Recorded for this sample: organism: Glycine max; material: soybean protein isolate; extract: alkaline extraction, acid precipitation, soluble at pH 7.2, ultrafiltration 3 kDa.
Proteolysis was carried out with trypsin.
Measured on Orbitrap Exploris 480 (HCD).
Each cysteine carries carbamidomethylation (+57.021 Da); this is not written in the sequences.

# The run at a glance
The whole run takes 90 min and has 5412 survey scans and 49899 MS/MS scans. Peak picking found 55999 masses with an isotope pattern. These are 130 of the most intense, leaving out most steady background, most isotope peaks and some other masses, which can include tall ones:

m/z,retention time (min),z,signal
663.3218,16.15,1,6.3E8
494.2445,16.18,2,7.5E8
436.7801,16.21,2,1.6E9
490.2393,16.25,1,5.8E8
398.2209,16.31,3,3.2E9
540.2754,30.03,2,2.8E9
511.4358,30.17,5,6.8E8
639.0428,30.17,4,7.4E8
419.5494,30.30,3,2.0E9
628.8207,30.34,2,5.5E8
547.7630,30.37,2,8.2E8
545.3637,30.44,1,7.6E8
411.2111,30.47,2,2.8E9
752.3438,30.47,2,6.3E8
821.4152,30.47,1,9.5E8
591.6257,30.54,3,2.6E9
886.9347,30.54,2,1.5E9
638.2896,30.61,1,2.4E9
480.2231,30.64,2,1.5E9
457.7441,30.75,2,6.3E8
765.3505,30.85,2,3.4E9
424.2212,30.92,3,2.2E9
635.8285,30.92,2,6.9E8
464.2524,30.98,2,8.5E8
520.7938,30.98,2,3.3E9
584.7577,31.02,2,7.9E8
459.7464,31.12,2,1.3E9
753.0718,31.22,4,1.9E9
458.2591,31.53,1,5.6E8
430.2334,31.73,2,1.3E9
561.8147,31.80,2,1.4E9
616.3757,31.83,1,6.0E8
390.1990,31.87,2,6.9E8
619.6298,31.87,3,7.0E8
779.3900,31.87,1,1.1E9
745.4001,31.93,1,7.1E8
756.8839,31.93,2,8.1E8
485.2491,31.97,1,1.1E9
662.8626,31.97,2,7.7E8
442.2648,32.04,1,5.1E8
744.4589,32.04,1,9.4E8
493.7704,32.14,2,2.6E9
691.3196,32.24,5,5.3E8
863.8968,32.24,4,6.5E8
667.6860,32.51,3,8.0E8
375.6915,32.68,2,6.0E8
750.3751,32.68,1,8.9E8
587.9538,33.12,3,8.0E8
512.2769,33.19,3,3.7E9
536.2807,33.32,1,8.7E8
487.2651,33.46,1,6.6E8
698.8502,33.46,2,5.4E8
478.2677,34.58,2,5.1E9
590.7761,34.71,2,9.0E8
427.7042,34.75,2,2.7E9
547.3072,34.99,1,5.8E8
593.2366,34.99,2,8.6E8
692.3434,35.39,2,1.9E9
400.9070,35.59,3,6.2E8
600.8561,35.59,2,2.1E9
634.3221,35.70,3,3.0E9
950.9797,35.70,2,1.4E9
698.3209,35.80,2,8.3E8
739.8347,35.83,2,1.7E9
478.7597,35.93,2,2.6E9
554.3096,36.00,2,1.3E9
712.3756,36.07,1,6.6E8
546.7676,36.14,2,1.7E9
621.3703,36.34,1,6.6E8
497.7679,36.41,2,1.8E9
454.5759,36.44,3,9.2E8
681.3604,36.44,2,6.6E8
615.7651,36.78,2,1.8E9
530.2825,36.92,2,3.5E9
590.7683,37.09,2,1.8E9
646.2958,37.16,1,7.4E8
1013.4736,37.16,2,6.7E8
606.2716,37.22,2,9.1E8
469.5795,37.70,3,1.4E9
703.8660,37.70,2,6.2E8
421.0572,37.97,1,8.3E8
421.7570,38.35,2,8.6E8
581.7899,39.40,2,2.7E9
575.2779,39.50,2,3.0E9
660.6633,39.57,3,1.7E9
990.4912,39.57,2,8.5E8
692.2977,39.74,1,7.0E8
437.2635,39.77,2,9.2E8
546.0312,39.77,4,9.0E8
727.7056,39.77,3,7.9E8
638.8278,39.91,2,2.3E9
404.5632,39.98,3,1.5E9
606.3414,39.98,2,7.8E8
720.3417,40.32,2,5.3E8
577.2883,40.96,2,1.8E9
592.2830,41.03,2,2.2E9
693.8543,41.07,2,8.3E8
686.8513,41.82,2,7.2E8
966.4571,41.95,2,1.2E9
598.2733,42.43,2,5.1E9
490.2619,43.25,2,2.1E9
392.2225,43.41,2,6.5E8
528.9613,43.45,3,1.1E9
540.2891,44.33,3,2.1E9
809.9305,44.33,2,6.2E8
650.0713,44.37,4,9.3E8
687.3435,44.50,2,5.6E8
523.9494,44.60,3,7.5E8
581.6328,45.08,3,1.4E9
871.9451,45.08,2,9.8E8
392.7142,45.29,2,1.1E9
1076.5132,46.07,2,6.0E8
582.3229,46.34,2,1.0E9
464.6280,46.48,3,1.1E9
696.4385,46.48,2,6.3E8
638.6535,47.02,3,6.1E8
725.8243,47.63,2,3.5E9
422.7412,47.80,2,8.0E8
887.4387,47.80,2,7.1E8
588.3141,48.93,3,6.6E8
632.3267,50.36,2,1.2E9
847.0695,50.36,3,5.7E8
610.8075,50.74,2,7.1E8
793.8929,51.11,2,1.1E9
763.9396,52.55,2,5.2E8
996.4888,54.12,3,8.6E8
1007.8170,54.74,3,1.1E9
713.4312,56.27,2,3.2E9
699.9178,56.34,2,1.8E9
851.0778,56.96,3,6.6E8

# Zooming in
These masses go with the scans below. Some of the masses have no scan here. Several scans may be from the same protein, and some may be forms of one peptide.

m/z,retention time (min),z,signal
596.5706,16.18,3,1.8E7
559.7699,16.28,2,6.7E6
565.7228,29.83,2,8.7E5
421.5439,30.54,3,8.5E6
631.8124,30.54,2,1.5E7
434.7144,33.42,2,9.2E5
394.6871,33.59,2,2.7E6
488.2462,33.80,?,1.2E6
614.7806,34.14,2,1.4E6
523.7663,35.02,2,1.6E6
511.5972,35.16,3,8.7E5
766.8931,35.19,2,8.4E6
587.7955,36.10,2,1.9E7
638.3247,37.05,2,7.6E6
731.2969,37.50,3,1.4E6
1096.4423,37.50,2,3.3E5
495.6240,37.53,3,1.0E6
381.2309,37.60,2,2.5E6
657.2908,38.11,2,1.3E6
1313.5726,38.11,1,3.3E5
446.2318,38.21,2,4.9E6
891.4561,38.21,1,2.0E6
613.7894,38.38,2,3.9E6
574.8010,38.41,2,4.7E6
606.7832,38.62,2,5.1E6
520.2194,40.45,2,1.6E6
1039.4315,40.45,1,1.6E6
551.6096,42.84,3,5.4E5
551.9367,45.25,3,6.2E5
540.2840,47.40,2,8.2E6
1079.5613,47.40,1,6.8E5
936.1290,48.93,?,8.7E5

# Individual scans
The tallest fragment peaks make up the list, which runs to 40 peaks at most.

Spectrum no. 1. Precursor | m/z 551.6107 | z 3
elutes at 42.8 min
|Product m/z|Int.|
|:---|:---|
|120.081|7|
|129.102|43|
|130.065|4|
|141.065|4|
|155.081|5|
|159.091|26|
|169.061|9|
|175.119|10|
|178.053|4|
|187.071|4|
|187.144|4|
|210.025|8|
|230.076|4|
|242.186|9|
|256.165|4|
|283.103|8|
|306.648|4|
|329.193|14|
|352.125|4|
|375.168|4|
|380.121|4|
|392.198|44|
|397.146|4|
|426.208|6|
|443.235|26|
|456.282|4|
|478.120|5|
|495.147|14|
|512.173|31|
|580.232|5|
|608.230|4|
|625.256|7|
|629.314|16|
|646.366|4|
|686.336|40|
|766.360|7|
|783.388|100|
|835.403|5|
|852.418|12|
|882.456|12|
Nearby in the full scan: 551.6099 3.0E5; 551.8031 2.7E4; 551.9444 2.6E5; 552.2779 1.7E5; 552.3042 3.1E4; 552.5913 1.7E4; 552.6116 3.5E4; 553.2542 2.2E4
Possible sequences:
- EGNNDLKVPGWNGPR [0.99]
From: Uncharacterized protein (LOC100817666, I1JL98)
Assigned peaks: 783.388: y7, 392.198: y7++, 686.336: y6, 512.173: b5-H2O, 159.091: imm(W), 443.235: y4, 629.314: y5, 329.193: y3, 882.456: y8, 852.418: b8-H2O, 175.119: y1, 169.061: b2-H2O, 242.186: int(LK), 283.103: b3-H2O, 625.256: b6-H2O, 766.360: y7-NH3, 426.208: y4-NH3, 155.081: int(PG), 456.282: int(DLKV), 397.146: b4-H2O, 187.071: b2, 306.648: y5-NH3++, 230.076: int(ND)

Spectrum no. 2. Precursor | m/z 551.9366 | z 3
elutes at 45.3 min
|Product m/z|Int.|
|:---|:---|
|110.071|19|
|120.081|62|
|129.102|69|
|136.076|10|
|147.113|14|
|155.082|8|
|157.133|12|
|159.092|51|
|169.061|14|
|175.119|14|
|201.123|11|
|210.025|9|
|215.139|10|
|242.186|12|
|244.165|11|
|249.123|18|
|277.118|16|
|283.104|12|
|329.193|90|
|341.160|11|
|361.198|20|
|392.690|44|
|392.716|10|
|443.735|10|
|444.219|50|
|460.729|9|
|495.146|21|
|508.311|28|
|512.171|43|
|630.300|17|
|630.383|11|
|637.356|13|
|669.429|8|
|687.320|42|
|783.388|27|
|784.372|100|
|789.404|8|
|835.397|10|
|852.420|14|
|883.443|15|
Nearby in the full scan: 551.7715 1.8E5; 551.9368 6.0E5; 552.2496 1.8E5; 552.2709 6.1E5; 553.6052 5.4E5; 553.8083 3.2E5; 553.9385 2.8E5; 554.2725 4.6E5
Against scan 1, this peptide measures about 0.98 Da heavier. Shared peaks include that scan's y1 and y3. Shifted by that mass, divided by the ion's charge: that scan's y4 to 444.219, y5 to 630.300, y6 to 687.320, y7 to 784.372, y7++ to 392.690.
Possible sequences:
- EGNNDLKVPGWN(deam)GPR [0.99]
From: Uncharacterized protein (LOC100817666, I1JL98)
Assigned peaks: 784.372: y7, 329.193: y3, 159.092: imm(W), 444.219: y4, 392.690: y7++, 512.171: b5-H2O, 687.320: y6, 630.300: y5, 883.443: y8, 169.061: b2-H2O, 175.119: y1, 852.420: b8-H2O, 283.104: b3-H2O, 242.186: int(LK), 341.160: int(PGW), 155.082: int(PG)

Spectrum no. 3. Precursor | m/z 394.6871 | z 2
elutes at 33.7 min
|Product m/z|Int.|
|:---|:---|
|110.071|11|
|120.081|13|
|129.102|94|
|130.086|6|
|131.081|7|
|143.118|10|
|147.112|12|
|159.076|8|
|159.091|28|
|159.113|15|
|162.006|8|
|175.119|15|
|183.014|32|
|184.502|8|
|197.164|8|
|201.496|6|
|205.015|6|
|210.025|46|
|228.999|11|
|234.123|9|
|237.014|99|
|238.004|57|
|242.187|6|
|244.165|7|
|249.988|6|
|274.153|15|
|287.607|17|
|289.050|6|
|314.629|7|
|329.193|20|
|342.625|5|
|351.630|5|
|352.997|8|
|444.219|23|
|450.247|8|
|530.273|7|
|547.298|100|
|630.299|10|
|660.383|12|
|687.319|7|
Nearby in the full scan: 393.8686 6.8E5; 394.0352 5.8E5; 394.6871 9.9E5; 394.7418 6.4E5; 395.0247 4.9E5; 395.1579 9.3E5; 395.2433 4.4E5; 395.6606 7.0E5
Possible sequences:
- TGWN(deam)GPR [0.90]
From: a variant or close relative of Uncharacterized protein (LOC100817666, I1JL98)
Assigned peaks: 159.091: imm(W), 444.219: y4, 329.193: y3, 175.119: y1, 630.299: y5, 159.076: b2, 687.319: y6, 131.081: a2

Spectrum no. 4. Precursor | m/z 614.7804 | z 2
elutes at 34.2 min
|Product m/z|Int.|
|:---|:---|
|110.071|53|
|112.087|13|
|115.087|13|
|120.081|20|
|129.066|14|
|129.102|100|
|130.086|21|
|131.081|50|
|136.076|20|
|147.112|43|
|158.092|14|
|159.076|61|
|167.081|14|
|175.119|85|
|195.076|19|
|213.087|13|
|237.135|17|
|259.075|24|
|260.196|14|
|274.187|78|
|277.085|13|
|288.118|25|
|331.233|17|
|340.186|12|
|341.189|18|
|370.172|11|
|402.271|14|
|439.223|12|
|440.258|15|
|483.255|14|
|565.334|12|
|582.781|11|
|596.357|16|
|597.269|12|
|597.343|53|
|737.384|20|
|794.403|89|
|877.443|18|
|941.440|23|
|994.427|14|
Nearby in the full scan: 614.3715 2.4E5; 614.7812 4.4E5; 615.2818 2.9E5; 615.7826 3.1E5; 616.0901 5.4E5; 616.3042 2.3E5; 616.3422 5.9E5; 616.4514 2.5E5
Possible sequences:
- SAEM(ox)GGDYAAIK [0.99]
From: Uncharacterized protein (LOC100817666, I1JL98)
Assigned peaks: 129.102: y1-H2O, 794.403: y8, 159.076: b2, 131.081: a2, 147.112: y1, 288.118: b3, 941.440: y9, 130.086: y1-NH3, 136.076: imm(Y), 737.384: y7, 877.443: y9-CH4SO, 331.233: y3, 260.196: y2, 402.271: y4, 565.334: y5, 582.781: precursor-CH4SO++

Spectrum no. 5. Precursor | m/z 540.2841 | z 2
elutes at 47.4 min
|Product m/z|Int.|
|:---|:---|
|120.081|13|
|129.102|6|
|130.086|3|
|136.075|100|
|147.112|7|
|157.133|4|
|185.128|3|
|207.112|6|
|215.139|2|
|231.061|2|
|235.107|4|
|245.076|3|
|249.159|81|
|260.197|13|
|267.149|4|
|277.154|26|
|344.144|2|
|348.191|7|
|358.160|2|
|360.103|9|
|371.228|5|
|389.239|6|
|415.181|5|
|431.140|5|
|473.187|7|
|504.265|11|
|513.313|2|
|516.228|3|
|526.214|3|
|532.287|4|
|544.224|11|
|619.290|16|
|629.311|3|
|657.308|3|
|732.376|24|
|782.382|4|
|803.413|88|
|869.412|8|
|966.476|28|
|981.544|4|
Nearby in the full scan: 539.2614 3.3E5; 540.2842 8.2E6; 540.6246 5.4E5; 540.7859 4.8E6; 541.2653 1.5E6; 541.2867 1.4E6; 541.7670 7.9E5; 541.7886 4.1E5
Possible sequences:
- LYALDDELK [0.99]
From: Uncharacterized protein (LOC100817666, I1JL98)
Assigned peaks: 136.075: imm(Y), 803.413: y7, 249.159: a2, 966.476: y8, 277.154: b2, 732.376: y6, 619.290: y5, 260.197: y2, 504.265: y4, 360.103: int(DDE), 473.187: int(LDDE), 348.191: b3, 147.112: y1, 389.239: y3, 207.112: int(YA-CO), 129.102: y1-H2O, 371.228: y3-H2O, 415.181: int(ALDD), 157.133: int(AL-CO), 235.107: int(YA), 245.076: int(DE), 130.086: y1-NH3, 185.128: int(AL), 231.061: int(DD), 344.144: int(LDD), 358.160: int(DEL)

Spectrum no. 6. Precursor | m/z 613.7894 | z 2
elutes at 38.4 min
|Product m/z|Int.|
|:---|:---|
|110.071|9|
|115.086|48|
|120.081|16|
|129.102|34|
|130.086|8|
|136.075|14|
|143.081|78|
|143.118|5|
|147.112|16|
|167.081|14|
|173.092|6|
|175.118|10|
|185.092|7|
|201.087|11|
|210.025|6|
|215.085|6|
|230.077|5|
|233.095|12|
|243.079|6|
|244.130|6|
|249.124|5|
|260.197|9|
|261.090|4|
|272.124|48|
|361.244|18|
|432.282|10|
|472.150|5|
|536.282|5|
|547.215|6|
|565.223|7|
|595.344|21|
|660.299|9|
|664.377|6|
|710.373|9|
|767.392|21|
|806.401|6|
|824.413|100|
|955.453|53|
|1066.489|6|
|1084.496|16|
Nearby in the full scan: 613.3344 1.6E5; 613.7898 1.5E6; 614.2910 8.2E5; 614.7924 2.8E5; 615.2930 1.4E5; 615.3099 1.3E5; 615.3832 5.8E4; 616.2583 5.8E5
Possible sequences:
- AAEMGGDYATIK [0.99]
From: a variant or close relative of Uncharacterized protein (LOC100817666, I1JL98)
Assigned peaks: 824.413: y8, 143.081: b2, 955.453: y9, 115.086: a2, 272.124: b3, 129.102: y1-H2O, 595.344: y5, 767.392: y7, 361.244: y3, 1084.496: y10, 147.112: y1, 136.075: imm(Y), 233.095: int(EM-CO), 201.087: int(AE), 432.282: y4, 260.197: y2, 710.373: y6, 130.086: y1-NH3, 243.079: int(EM-H2O), 806.401: y8-H2O, 1066.489: y10-H2O, 244.130: a3, 173.092: int(AT), 230.077: int(GGD), 261.090: int(EM)

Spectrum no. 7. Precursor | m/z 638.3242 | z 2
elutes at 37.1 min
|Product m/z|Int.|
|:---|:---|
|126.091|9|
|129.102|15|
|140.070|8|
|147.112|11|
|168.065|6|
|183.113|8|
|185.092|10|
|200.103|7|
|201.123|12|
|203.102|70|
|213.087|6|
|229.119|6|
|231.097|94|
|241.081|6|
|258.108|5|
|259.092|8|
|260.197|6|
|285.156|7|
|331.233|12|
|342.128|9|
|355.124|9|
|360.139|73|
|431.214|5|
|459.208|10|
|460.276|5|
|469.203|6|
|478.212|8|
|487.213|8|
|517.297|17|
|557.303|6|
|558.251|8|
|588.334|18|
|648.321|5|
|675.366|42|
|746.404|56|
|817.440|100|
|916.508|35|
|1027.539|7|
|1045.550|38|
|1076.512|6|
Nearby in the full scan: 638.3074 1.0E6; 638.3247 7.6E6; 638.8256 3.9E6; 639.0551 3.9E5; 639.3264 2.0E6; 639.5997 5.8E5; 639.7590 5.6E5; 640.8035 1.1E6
Possible sequences:
- TEEVAASAGEALK [0.99]
From: Maturation protein pPM32 (PM32, I1M222)
Assigned peaks: 817.440: y9, 231.097: b2, 360.139: b3, 203.102: a2, 746.404: y8, 675.366: y7, 1045.550: y11, 916.508: y10, 588.334: y6, 517.297: y5, 129.102: y1-H2O, 201.123: int(EV-CO), 331.233: y3, 147.112: y1, 459.208: b4, 342.128: b3-H2O, 259.092: int(EE), 1027.539: y11-H2O, 241.081: int(EE-H2O), 213.087: b2-H2O, 260.197: y2, 229.119: int(EV), 258.108: int(AGE), 460.276: y4, 431.214: a4

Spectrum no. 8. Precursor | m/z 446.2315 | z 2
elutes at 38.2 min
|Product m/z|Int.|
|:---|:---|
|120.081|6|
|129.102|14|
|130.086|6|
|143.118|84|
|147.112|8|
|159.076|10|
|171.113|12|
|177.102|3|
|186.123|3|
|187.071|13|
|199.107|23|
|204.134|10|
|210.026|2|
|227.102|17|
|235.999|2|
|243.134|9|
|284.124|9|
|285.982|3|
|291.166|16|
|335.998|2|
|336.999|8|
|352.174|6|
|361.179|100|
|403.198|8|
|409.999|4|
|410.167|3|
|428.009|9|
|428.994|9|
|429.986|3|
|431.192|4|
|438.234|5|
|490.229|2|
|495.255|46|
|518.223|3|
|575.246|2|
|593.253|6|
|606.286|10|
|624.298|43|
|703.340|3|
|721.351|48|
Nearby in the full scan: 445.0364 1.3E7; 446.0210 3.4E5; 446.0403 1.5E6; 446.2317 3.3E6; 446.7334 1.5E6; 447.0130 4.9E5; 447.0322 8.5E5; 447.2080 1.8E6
Possible sequences:
- GLPEGFSGK [0.99]
From: Uncharacterized protein (LOC100817666, I1JL98)
Assigned peaks: 361.179: y7++, 143.118: a2, 721.351: y7, 495.255: y5, 624.298: y6, 199.107: int(PE-CO), 227.102: int(PE), 291.166: y3, 129.102: y1-H2O, 187.071: int(EG), 171.113: b2, 159.076: int(EG-CO), 606.286: y6-H2O, 204.134: y2, 284.124: int(PEG), 147.112: y1, 352.174: y7-H2O++, 130.086: y1-NH3, 120.081: imm(F), 438.234: y4, 431.192: int(PEGF), 703.340: y7-H2O, 186.123: y2-H2O, 518.223: int(PEGFS), 575.246: int(PEGFSG)

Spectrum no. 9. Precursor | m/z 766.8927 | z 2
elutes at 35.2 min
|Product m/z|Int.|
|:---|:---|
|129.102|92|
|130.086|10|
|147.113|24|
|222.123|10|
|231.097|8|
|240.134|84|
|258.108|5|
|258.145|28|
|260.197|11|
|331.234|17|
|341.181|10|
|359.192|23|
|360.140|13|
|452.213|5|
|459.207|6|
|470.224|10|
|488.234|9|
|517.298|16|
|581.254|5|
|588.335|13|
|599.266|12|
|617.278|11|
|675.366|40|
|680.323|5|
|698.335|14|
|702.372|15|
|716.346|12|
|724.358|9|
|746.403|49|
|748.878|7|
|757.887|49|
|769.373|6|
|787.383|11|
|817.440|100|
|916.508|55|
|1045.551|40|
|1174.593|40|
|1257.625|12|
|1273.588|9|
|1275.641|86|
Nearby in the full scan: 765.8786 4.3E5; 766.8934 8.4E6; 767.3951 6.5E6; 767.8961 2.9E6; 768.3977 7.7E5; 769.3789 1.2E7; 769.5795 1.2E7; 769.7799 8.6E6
Relative to scan 7, this peptide measures about 257.14 Da heavier. Recurring here: scan 7's y3, y5, y6, y7, y8, y9, y10 and y11. Moved by the same mass: that scan's b2 to 488.234 (b4 here), b3 to 617.278 (b5 here), b4 to 716.346 (b6 here).
Possible sequences:
- EKTEEVAASAGEALK [0.99]
From: Maturation protein pPM32 (PM32, I1M222)
Assigned peaks: 817.440: y9, 129.102: y1-H2O, 1275.641: y13, 240.134: b2-H2O, 916.508: y10, 757.887: precursor-H2O++, 746.403: y8, 1174.593: y12, 1045.551: y11, 675.366: y7, 258.145: b2, 147.113: y1, 359.192: b3, 331.234: y3, 517.298: y5, 702.372: y14++, 698.335: b6-H2O, 588.335: y6, 360.140: int(TEE), 1257.625: y13-H2O, 716.346: b6, 599.266: b5-H2O, 617.278: b5, 260.197: y2, 787.383: b7, 341.181: b3-H2O, 470.224: b4-H2O, 130.086: y1-NH3, 488.234: b4, 1273.588: b13, 231.097: int(TE), 769.373: b7-H2O, 459.207: int(TEEV), 258.108: int(AGE)

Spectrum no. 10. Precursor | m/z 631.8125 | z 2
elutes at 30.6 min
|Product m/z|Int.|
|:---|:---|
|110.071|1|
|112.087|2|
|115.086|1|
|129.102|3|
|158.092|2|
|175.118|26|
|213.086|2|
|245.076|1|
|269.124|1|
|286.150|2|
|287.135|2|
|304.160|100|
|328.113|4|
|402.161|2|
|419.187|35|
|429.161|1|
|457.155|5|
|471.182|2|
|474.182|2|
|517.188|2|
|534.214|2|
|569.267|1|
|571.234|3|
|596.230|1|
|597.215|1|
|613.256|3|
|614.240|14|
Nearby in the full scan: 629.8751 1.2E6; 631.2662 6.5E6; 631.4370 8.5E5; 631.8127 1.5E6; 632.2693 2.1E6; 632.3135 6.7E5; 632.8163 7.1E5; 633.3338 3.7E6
Possible sequences:
- ESAKDAAGTVADK [0.60]
From: Maturation protein pPM32 (PM32, I1M222), if the peptide is right
Assigned peaks: 129.102: y1-H2O

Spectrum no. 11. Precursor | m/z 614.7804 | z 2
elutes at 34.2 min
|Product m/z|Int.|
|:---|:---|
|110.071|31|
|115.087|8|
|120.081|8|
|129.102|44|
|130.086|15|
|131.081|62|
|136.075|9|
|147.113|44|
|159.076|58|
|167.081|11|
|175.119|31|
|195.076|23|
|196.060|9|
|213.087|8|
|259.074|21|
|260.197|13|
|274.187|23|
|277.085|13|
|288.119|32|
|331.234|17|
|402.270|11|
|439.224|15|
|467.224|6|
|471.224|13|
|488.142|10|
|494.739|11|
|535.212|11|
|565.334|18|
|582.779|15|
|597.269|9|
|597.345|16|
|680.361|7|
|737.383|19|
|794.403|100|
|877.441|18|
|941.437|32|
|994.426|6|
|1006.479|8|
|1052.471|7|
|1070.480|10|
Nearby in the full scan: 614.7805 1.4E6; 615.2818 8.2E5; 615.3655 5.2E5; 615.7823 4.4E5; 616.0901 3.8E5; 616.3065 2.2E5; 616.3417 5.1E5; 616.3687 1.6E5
The same precursor as scan 4 and at about the same time. The peaks in common include scan 4's y1, y2, y3, y4, y5, y7, y8 and y9.
Possible sequences:
- SAEM(ox)GGDYAAIK [0.99]
From: Uncharacterized protein (LOC100817666, I1JL98)
Assigned peaks: 794.403: y8, 131.081: a2, 159.076: b2, 147.113: y1, 129.102: y1-H2O, 941.437: y9, 288.119: b3, 259.074: int(EM(ox)-H2O), 737.383: y7, 565.334: y5, 877.441: y9-CH4SO, 331.234: y3, 582.779: precursor-CH4SO++, 439.224: y9-CH4SO++, 130.086: y1-NH3, 471.224: y9++, 260.197: y2, 277.085: int(EM(ox)), 402.270: y4, 1070.480: y10, 136.075: imm(Y), 1006.479: y10-CH4SO, 680.361: y6, 1052.471: y10-H2O

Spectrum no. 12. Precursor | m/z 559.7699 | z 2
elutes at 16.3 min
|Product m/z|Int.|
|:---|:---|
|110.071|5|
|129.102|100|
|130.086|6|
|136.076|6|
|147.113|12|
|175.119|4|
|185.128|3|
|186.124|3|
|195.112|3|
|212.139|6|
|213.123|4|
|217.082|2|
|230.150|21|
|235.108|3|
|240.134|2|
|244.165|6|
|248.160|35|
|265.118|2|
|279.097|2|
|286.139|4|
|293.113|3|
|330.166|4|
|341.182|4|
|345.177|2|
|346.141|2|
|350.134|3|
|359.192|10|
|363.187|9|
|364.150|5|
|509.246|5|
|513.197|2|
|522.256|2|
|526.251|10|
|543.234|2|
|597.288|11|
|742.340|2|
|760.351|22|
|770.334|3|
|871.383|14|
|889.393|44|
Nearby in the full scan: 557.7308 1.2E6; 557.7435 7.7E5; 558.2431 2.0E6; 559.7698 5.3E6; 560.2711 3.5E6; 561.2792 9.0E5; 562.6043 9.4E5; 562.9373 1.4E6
Possible sequences:
- TKEYAYDTK [0.99]
From: Maturation protein pPM32 (PM32, I1M222)
Assigned peaks: 129.102: y1-H2O, 889.393: y7, 248.160: y2, 760.351: y6, 230.150: b2, 871.383: b7, 147.113: y1, 597.288: y5, 526.251: y4, 359.192: b3, 363.187: y3, 136.076: imm(Y), 212.139: b2-H2O, 130.086: y1-NH3, 509.246: y8++, 364.150: int(EYA), 213.123: b2-NH3, 341.182: b3-H2O, 350.134: int(AYD), 293.113: int(EY), 235.108: int(YA), 345.177: y3-H2O, 346.141: int(EYA-H2O), 522.256: b4, 217.082: int(DT), 513.197: int(YAYD), 265.118: int(EY-CO), 742.340: y6-H2O, 279.097: int(YD)

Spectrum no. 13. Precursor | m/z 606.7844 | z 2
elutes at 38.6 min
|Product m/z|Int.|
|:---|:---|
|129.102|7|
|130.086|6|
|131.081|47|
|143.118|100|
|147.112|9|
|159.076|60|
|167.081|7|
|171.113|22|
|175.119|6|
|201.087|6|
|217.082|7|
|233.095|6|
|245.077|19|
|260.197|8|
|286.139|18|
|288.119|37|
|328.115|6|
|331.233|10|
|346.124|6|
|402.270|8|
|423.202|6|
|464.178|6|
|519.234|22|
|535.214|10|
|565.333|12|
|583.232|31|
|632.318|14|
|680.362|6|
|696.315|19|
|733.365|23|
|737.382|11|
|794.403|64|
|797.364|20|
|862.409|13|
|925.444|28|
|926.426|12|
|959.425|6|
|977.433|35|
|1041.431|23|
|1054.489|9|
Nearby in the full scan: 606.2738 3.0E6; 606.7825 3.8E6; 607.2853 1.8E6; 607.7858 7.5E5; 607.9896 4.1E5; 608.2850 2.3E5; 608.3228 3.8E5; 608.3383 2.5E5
Compared with scan 4, this peptide measures about 15.99 Da lighter. Shared peaks include scan 4's b3, y1, y2, y3, y4, y5, y7 and y8. Shifted by that mass: that scan's y9 to 925.444.
Possible sequences:
- SAEMGGDYAAIK [0.90]
From: Uncharacterized protein (LOC100817666, I1JL98)
Assigned peaks: 794.403: y8, 159.076: b2, 131.081: a2, 288.119: b3, 925.444: y9, 519.234: y10-NH3++, 565.333: y5, 737.382: y7, 331.233: y3, 1054.489: y10, 147.112: y1, 402.270: y4, 260.197: y2, 129.102: y1-H2O, 201.087: int(AE), 130.086: y1-NH3, 680.362: y6

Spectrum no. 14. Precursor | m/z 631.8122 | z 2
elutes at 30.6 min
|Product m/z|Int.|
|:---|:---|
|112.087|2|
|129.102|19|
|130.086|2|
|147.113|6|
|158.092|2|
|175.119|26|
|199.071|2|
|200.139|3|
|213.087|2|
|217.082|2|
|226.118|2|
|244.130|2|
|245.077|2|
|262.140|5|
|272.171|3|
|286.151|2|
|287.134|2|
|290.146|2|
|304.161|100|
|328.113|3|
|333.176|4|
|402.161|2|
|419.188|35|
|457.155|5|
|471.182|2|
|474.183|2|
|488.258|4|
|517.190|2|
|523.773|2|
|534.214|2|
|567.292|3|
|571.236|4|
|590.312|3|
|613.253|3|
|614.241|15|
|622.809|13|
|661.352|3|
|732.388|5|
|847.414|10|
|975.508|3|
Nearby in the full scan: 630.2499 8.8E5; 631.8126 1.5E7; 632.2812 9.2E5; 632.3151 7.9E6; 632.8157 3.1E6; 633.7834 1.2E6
Possible sequences:
- ESAKDAAGTVADK [0.99]
From: Maturation protein pPM32 (PM32, I1M222)
Assigned peaks: 129.102: y1-H2O, 622.809: precursor-H2O++, 847.414: y9, 147.113: y1, 262.140: y2, 732.388: y8, 488.258: y10++, 333.176: y3, 567.292: y12++, 661.352: y7, 590.312: y6, 975.508: y10, 217.082: b2, 244.130: y2-H2O, 130.086: y1-NH3, 199.071: b2-H2O, 523.773: y11++

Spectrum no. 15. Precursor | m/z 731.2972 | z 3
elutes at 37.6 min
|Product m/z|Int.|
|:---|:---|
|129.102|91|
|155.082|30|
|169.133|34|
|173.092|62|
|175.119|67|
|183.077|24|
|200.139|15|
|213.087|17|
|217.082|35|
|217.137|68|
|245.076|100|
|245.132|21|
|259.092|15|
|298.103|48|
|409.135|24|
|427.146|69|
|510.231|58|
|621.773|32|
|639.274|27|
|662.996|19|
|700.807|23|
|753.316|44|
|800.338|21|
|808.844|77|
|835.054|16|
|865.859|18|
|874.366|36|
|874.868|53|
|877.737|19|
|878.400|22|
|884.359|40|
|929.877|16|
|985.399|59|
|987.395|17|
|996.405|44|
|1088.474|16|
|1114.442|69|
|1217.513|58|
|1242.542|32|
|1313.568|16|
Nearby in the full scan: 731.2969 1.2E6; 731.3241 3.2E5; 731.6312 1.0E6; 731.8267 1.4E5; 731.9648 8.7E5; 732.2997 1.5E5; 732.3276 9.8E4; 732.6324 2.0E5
Possible sequences:
- EADEMSESAKETMNEGYDR [0.99]
From: Maturation protein pPM32 (PM32, I1M222)
Assigned peaks: 245.076: int(DE), 808.844: y14++, 427.146: b4-H2O, 1114.442: y9, 175.119: y1, 173.092: a2, 985.399: y8, 510.231: y4, 874.868: y15++ isotope, 298.103: b3-H2O, 753.316: y6, 996.405: y17++, 884.359: y7, 874.366: y15++, 217.082: int(SE), 621.773: y10++, 1242.542: y10, 639.274: y5, 183.077: b2-H2O, 700.807: y12++, 800.338: y14-NH3++, 865.859: y15-NH3++, 987.395: y17-H2O++, 1313.568: y11, 929.877: y16-H2O++, 200.139: int(AK)

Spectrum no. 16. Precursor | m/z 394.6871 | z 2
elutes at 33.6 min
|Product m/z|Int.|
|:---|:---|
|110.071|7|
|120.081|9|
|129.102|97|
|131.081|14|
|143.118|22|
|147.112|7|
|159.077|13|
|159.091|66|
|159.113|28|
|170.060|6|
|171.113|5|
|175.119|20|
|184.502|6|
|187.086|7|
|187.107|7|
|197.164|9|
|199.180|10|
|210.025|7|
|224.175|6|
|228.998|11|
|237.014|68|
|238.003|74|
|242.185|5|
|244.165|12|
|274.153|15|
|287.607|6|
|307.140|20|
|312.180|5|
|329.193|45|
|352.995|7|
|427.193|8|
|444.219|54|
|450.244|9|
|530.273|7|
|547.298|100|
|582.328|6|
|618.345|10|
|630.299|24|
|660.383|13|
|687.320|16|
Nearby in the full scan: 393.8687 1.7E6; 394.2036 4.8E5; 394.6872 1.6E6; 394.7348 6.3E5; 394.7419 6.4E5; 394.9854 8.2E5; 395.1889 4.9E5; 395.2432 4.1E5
The same precursor as scan 3 and at about the same time. Recurring here: that scan's b2, y1, y3, y4, y5 and y6.
Possible sequences:
- TGWN(deam)GPR [0.99]
From: a variant or close relative of Uncharacterized protein (LOC100817666, I1JL98)
Assigned peaks: 159.091: imm(W), 444.219: y4, 329.193: y3, 630.299: y5, 175.119: y1, 307.140: y5-NH3++, 687.320: y6, 131.081: a2, 159.077: b2, 427.193: y4-NH3

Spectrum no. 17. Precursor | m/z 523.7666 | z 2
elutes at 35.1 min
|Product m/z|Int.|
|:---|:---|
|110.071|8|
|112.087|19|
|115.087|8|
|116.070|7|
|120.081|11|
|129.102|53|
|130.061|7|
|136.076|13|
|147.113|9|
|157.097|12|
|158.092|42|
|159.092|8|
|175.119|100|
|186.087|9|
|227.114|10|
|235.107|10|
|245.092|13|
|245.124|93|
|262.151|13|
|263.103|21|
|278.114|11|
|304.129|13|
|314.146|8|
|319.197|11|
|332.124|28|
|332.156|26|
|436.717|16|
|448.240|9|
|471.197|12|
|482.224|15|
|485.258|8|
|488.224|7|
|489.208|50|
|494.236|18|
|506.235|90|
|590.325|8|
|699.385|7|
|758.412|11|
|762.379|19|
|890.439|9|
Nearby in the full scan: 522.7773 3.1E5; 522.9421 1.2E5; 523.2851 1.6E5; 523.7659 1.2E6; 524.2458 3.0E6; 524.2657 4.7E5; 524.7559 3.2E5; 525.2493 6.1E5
Possible sequences:
- GVQGAWETAK [0.85]
From: Maturation protein pPM32 (PM32, I1M222)
Assigned peaks: 129.102: a2, 762.379: y7, 436.717: y8-H2O++, 157.097: b2, 319.197: y3, 147.113: y1, 448.240: y4, 890.439: y8, 159.092: imm(W)

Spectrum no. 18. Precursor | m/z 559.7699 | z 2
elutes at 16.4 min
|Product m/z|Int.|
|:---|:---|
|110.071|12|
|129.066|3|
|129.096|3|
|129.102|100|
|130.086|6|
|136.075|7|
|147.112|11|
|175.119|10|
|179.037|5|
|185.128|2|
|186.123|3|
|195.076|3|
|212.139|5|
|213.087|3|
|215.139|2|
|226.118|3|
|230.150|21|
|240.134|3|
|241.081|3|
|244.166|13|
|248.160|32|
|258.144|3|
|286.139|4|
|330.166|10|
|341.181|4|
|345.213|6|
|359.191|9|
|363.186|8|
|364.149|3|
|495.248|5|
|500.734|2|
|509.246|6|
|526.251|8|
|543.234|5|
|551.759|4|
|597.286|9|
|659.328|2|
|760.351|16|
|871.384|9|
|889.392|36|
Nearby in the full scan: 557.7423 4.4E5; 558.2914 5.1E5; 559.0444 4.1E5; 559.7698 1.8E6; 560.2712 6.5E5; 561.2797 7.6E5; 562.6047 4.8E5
The same precursor as scan 12 and at about the same time. Recurring here: scan 12's y1, y2, y3, y4, y5, y6, y7 and y8++.
Possible sequences:
- TKEYAYDTK [0.99]
From: Maturation protein pPM32 (PM32, I1M222)
Assigned peaks: 129.102: y1-H2O, 889.392: y7, 248.160: y2, 230.150: b2, 760.351: y6, 147.112: y1, 871.384: b7, 597.286: y5, 359.191: b3, 363.186: y3, 526.251: y4, 136.075: imm(Y), 509.246: y8++, 130.086: y1-NH3, 212.139: b2-H2O, 341.181: b3-H2O, 364.149: int(EYA), 240.134: int(KE-H2O), 258.144: int(KE), 500.734: y8-NH3++

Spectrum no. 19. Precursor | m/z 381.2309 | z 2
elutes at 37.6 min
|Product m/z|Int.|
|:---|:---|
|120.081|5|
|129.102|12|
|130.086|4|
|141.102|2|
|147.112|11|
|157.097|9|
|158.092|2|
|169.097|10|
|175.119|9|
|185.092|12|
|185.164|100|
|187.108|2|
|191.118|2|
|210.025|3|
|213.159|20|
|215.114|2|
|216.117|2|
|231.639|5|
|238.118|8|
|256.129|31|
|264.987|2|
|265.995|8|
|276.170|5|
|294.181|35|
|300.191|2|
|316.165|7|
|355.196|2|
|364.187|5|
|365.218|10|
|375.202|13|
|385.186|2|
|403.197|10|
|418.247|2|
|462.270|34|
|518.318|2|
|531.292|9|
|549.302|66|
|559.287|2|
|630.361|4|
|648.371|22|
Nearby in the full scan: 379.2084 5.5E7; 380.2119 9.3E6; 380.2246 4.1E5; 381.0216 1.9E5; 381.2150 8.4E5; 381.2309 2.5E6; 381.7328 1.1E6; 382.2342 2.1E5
Possible sequences:
- LVSPAFK [0.99]
From: Uncharacterized protein (LOC100817666, I1JL98)
Assigned peaks: 185.164: a2, 549.302: y5, 294.181: y2, 462.270: y4, 256.129: int(SPA), 648.371: y6, 213.159: b2, 129.102: y1-H2O, 185.092: int(SP), 147.112: y1, 403.197: int(SPAF), 365.218: y3, 169.097: int(PA), 531.292: y5-H2O, 157.097: int(SP-CO), 238.118: int(SPA-H2O), 316.165: int(PAF), 120.081: imm(F), 276.170: y2-H2O, 231.639: y4++, 130.086: y1-NH3, 630.361: y6-H2O, 187.108: int(VS), 141.102: int(PA-CO), 355.196: int(VSPA), 300.191: b3

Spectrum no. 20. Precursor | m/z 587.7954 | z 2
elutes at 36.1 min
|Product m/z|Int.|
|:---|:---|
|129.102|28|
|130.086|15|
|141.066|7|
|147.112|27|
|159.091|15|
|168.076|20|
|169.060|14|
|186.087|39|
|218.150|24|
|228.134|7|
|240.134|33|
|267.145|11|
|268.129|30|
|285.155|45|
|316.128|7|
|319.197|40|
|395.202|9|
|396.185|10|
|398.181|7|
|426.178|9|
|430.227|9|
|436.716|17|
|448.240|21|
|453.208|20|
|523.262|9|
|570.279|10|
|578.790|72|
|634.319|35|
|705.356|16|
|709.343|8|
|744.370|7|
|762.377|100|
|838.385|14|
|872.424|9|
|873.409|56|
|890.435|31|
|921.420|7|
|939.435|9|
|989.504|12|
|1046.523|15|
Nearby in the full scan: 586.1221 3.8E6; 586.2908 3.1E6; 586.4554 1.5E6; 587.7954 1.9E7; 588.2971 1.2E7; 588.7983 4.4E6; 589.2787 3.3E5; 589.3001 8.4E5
Compared with scan 17, this peptide measures about 128.06 Da heavier. The peaks in common include scan 17's y1, y3, y4, y7 and y8. Shifted by that mass: that scan's b2 to 285.155 (b3 here).
Possible sequences:
- QGVQGAWETAK [0.99]
From: Maturation protein pPM32 (PM32, I1M222)
Assigned peaks: 762.377: y7, 578.790: precursor-H2O++, 873.409: y8-NH3, 285.155: b3, 319.197: y3, 186.087: b2, 634.319: y5, 890.435: y8, 268.129: b3-NH3, 129.102: y1-H2O, 147.112: y1, 218.150: y2, 448.240: y4, 453.208: b5-NH3, 168.076: b2-H2O, 436.716: y8-H2O++, 705.356: y6, 130.086: y1-NH3, 159.091: imm(W), 1046.523: y10, 169.060: b2-NH3, 838.385: b8-H2O, 989.504: y9, 267.145: b3-H2O, 396.185: b4-NH3, 430.227: y4-H2O, 395.202: b4-H2O, 523.262: b6-H2O, 872.424: y8-H2O, 939.435: b9-H2O, 709.343: b7-H2O, 316.128: int(WE), 744.370: y7-H2O, 228.134: int(VQ)

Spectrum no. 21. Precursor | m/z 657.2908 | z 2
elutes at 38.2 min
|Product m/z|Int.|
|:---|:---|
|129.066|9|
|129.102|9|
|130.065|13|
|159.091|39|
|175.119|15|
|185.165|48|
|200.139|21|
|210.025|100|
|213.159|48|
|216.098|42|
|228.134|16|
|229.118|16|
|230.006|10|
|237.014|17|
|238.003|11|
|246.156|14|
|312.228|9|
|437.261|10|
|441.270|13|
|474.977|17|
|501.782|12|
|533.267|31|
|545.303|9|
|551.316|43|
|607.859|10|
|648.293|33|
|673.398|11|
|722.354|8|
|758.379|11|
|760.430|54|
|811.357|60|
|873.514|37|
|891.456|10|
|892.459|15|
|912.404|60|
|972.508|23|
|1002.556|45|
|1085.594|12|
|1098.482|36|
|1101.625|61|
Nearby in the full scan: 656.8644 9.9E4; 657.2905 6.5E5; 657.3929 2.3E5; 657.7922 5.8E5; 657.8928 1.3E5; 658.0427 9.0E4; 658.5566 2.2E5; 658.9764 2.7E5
Possible sequences:
- TNWTYDSAEAR [0.99]
From: Maturation protein pPM32 (PM32, I1M222)
Assigned peaks: 811.357: y7, 912.404: y8, 216.098: b2, 159.091: imm(W), 1098.482: y9, 648.293: y6, 533.267: y5, 175.119: y1, 246.156: y2

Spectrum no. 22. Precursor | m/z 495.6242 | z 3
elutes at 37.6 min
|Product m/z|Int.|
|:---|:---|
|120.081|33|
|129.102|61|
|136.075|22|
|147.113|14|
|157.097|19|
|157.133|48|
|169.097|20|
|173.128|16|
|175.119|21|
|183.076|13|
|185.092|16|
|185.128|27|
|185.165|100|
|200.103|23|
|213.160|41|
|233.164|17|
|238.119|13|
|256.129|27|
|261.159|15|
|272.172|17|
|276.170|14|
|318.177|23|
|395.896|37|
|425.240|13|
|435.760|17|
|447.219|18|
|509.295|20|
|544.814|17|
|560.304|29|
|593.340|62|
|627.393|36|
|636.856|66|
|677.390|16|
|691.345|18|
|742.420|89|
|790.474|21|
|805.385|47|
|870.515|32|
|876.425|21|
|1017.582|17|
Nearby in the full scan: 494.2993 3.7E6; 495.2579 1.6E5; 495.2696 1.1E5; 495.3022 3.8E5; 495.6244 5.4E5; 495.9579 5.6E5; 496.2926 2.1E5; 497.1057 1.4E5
Compared with scan 19, the neutral mass is about 723.40 Da heavier. Shared peaks include that scan's b2. Shifted by that mass, divided by the ion's charge: scan 19's y1 to 870.515 (y8 here), y2 to 1017.582 (y9 here), y4++ to 593.340 (y11++ here).
Possible sequences:
- LVSPAFKN(deam)GGKLPR [0.99]
From: Uncharacterized protein (LOC100817666, I1JL98)
Assigned peaks: 185.165: a2, 742.420: y7, 636.856: y12++, 593.340: y11++, 213.160: b2, 395.896: y11+++, 627.393: y6, 120.081: imm(F), 870.515: y8, 256.129: int(SPA), 175.119: y1, 169.097: int(PA), 509.295: y9++, 157.097: int(SP-CO), 544.814: y10++, 1017.582: y9, 272.172: y2, 435.760: y8++, 185.092: int(SP), 677.390: y13-H2O++, 276.170: int(FK), 238.119: int(SPA-H2O)

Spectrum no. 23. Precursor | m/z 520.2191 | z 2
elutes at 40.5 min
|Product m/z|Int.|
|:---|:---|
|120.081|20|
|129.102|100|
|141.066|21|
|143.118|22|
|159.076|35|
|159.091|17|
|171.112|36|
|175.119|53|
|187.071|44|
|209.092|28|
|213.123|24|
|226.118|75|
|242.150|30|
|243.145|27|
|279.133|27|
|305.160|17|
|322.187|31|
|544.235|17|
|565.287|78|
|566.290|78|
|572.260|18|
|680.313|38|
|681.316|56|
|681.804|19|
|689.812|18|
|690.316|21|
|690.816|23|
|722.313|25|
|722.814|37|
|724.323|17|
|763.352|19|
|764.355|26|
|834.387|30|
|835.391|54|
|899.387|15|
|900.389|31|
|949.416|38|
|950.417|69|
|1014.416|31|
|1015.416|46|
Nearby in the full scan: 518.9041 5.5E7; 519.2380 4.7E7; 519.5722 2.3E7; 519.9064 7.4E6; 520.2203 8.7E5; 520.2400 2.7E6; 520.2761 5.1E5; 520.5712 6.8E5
Possible sequences:
- (ac)-ASDGSEEFR [0.90]
From: Uncharacterized protein (LOC100817666, I1JL98)
Assigned peaks: 175.119: y1, 322.187: y2, 120.081: imm(F), 724.323: y6, 305.160: y2-NH3

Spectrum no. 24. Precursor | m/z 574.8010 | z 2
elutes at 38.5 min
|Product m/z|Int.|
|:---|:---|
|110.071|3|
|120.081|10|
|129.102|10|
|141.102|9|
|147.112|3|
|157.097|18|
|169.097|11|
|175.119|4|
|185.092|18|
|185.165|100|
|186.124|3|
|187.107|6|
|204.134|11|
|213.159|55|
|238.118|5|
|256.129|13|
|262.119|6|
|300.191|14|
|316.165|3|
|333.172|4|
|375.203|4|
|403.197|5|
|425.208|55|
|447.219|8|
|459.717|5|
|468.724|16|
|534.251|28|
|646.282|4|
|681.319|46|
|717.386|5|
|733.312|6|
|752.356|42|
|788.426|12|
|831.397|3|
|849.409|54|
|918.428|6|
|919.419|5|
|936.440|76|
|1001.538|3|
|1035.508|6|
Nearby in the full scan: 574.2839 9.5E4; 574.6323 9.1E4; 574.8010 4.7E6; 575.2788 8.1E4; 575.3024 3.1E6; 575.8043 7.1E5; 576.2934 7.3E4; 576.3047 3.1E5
Possible sequences:
- LVSPAFSNEGK [0.99]
From: a variant or close relative of Uncharacterized protein (LOC100817666, I1JL98)
Assigned peaks: 185.165: a2, 936.440: y9, 213.159: b2, 425.208: y8++, 849.409: y8, 681.319: y6, 752.356: y7, 534.251: y5, 185.092: int(SP), 157.097: int(SP-CO), 468.724: y9++, 300.191: b3, 256.129: int(SPA), 204.134: y2, 169.097: int(PA), 129.102: y1-H2O, 120.081: imm(F), 141.102: int(PA-CO), 447.219: y4, 187.107: y2-NH3, 918.428: y9-H2O, 1035.508: y10, 403.197: int(SPAF), 238.118: int(SPA-H2O), 919.419: y9-NH3, 459.717: y9-H2O++, 646.282: int(PAFSNE), 186.124: y2-H2O, 831.397: y8-H2O, 316.165: int(PAF), 147.112: y1

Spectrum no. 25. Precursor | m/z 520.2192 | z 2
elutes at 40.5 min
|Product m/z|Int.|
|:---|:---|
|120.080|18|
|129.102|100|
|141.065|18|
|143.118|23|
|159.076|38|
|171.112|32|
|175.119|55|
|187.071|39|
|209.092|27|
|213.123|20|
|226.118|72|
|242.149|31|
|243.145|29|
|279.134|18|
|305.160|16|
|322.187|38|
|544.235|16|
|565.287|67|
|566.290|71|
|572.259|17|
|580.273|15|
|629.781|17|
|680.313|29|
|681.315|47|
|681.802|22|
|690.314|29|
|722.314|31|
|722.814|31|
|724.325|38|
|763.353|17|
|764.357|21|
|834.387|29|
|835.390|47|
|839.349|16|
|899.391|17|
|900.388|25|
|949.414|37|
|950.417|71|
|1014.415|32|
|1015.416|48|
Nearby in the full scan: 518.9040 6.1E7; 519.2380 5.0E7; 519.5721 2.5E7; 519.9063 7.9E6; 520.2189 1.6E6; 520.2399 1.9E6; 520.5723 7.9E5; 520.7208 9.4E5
The same precursor as scan 23 and at about the same time. Shared peaks include scan 23's y1, y2 and y6.
Possible sequences:
- (ac)-ASDGSEEFR [0.90]
From: Uncharacterized protein (LOC100817666, I1JL98)
Assigned peaks: 175.119: y1, 724.325: y6, 322.187: y2, 120.080: imm(F), 305.160: y2-NH3, 839.349: y7, 580.273: y4

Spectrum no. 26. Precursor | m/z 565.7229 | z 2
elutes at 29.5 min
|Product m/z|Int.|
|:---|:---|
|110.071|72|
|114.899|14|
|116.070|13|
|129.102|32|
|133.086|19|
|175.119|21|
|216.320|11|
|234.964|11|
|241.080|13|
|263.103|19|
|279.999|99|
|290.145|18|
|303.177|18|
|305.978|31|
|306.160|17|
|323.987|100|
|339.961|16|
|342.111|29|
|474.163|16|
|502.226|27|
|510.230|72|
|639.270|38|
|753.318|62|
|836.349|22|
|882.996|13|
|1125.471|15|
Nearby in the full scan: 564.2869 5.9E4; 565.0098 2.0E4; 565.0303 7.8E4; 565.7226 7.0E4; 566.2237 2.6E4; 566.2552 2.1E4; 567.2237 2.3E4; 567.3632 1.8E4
Relative to scan 15, this peptide measures about 1061.44 Da lighter. Shared peaks include scan 15's y1, y4, y5 and y6.
Possible sequences:
- ETM(ox)NEGYDR [0.99]
From: Maturation protein pPM32 (PM32, I1M222)
Assigned peaks: 510.230: y4, 753.318: y6, 639.270: y5, 836.349: y7-CH4SO, 175.119: y1, 290.145: y2, 474.163: b4-H2O

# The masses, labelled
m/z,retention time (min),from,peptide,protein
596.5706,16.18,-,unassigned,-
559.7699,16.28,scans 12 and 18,TKEYAYDTK,PM32
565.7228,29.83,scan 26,ETM(ox)NEGYDR,PM32
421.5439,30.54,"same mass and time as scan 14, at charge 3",ESAKDAAGTVADK,PM32
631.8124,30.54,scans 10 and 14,ESAKDAAGTVADK,PM32
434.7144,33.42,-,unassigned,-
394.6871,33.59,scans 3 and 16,TGWN(deam)GPR,a variant or close relative of Uncharacterized protein (I1JL98)
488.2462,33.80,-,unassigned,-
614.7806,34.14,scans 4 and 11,SAEM(ox)GGDYAAIK,Uncharacterized protein (I1JL98)
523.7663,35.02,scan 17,GVQGAWETAK,PM32
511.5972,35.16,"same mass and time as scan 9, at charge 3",EKTEEVAASAGEALK,PM32
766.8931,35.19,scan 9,EKTEEVAASAGEALK,PM32
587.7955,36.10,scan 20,QGVQGAWETAK,PM32
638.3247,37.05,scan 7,TEEVAASAGEALK,PM32
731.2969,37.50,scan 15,EADEMSESAKETMNEGYDR,PM32
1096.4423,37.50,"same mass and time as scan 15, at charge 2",EADEMSESAKETMNEGYDR,PM32
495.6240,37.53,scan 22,LVSPAFKN(deam)GGKLPR,Uncharacterized protein (I1JL98)
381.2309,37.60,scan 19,LVSPAFK,Uncharacterized protein (I1JL98)
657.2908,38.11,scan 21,TNWTYDSAEAR,PM32
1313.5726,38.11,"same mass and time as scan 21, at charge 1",TNWTYDSAEAR,PM32
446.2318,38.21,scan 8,GLPEGFSGK,Uncharacterized protein (I1JL98)
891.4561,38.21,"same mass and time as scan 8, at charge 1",GLPEGFSGK,Uncharacterized protein (I1JL98)
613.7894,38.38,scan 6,AAEMGGDYATIK,a variant or close relative of Uncharacterized protein (I1JL98)
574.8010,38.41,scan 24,LVSPAFSNEGK,a variant or close relative of Uncharacterized protein (I1JL98)
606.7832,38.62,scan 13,SAEMGGDYAAIK,Uncharacterized protein (I1JL98)
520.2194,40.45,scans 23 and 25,(ac)-ASDGSEEFR,Uncharacterized protein (I1JL98)
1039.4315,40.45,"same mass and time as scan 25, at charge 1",(ac)-ASDGSEEFR,Uncharacterized protein (I1JL98)
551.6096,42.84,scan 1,EGNNDLKVPGWNGPR,Uncharacterized protein (I1JL98)
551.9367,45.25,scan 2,EGNNDLKVPGWN(deam)GPR,Uncharacterized protein (I1JL98)
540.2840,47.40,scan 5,LYALDDELK,Uncharacterized protein (I1JL98)
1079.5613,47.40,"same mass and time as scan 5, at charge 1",LYALDDELK,Uncharacterized protein (I1JL98)
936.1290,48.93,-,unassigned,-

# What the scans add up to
- Scans 1, 2, 3, 4, 5, 6, 8, 11, 13, 16, 19, 22, 23, 24 and 25: 10 peptides of Uncharacterized protein (LOC100817666, I1JL98) or of its close relatives.
- Scans 7, 9, 12, 14, 15, 17, 18, 20, 21 and 26: 9 peptides of Maturation protein pPM32 (PM32, I1M222). These scans cover residues 54-64, 66-84, 125-146, 156-170 and 178-188 of its 233 residues. Scan 10 may belong here too.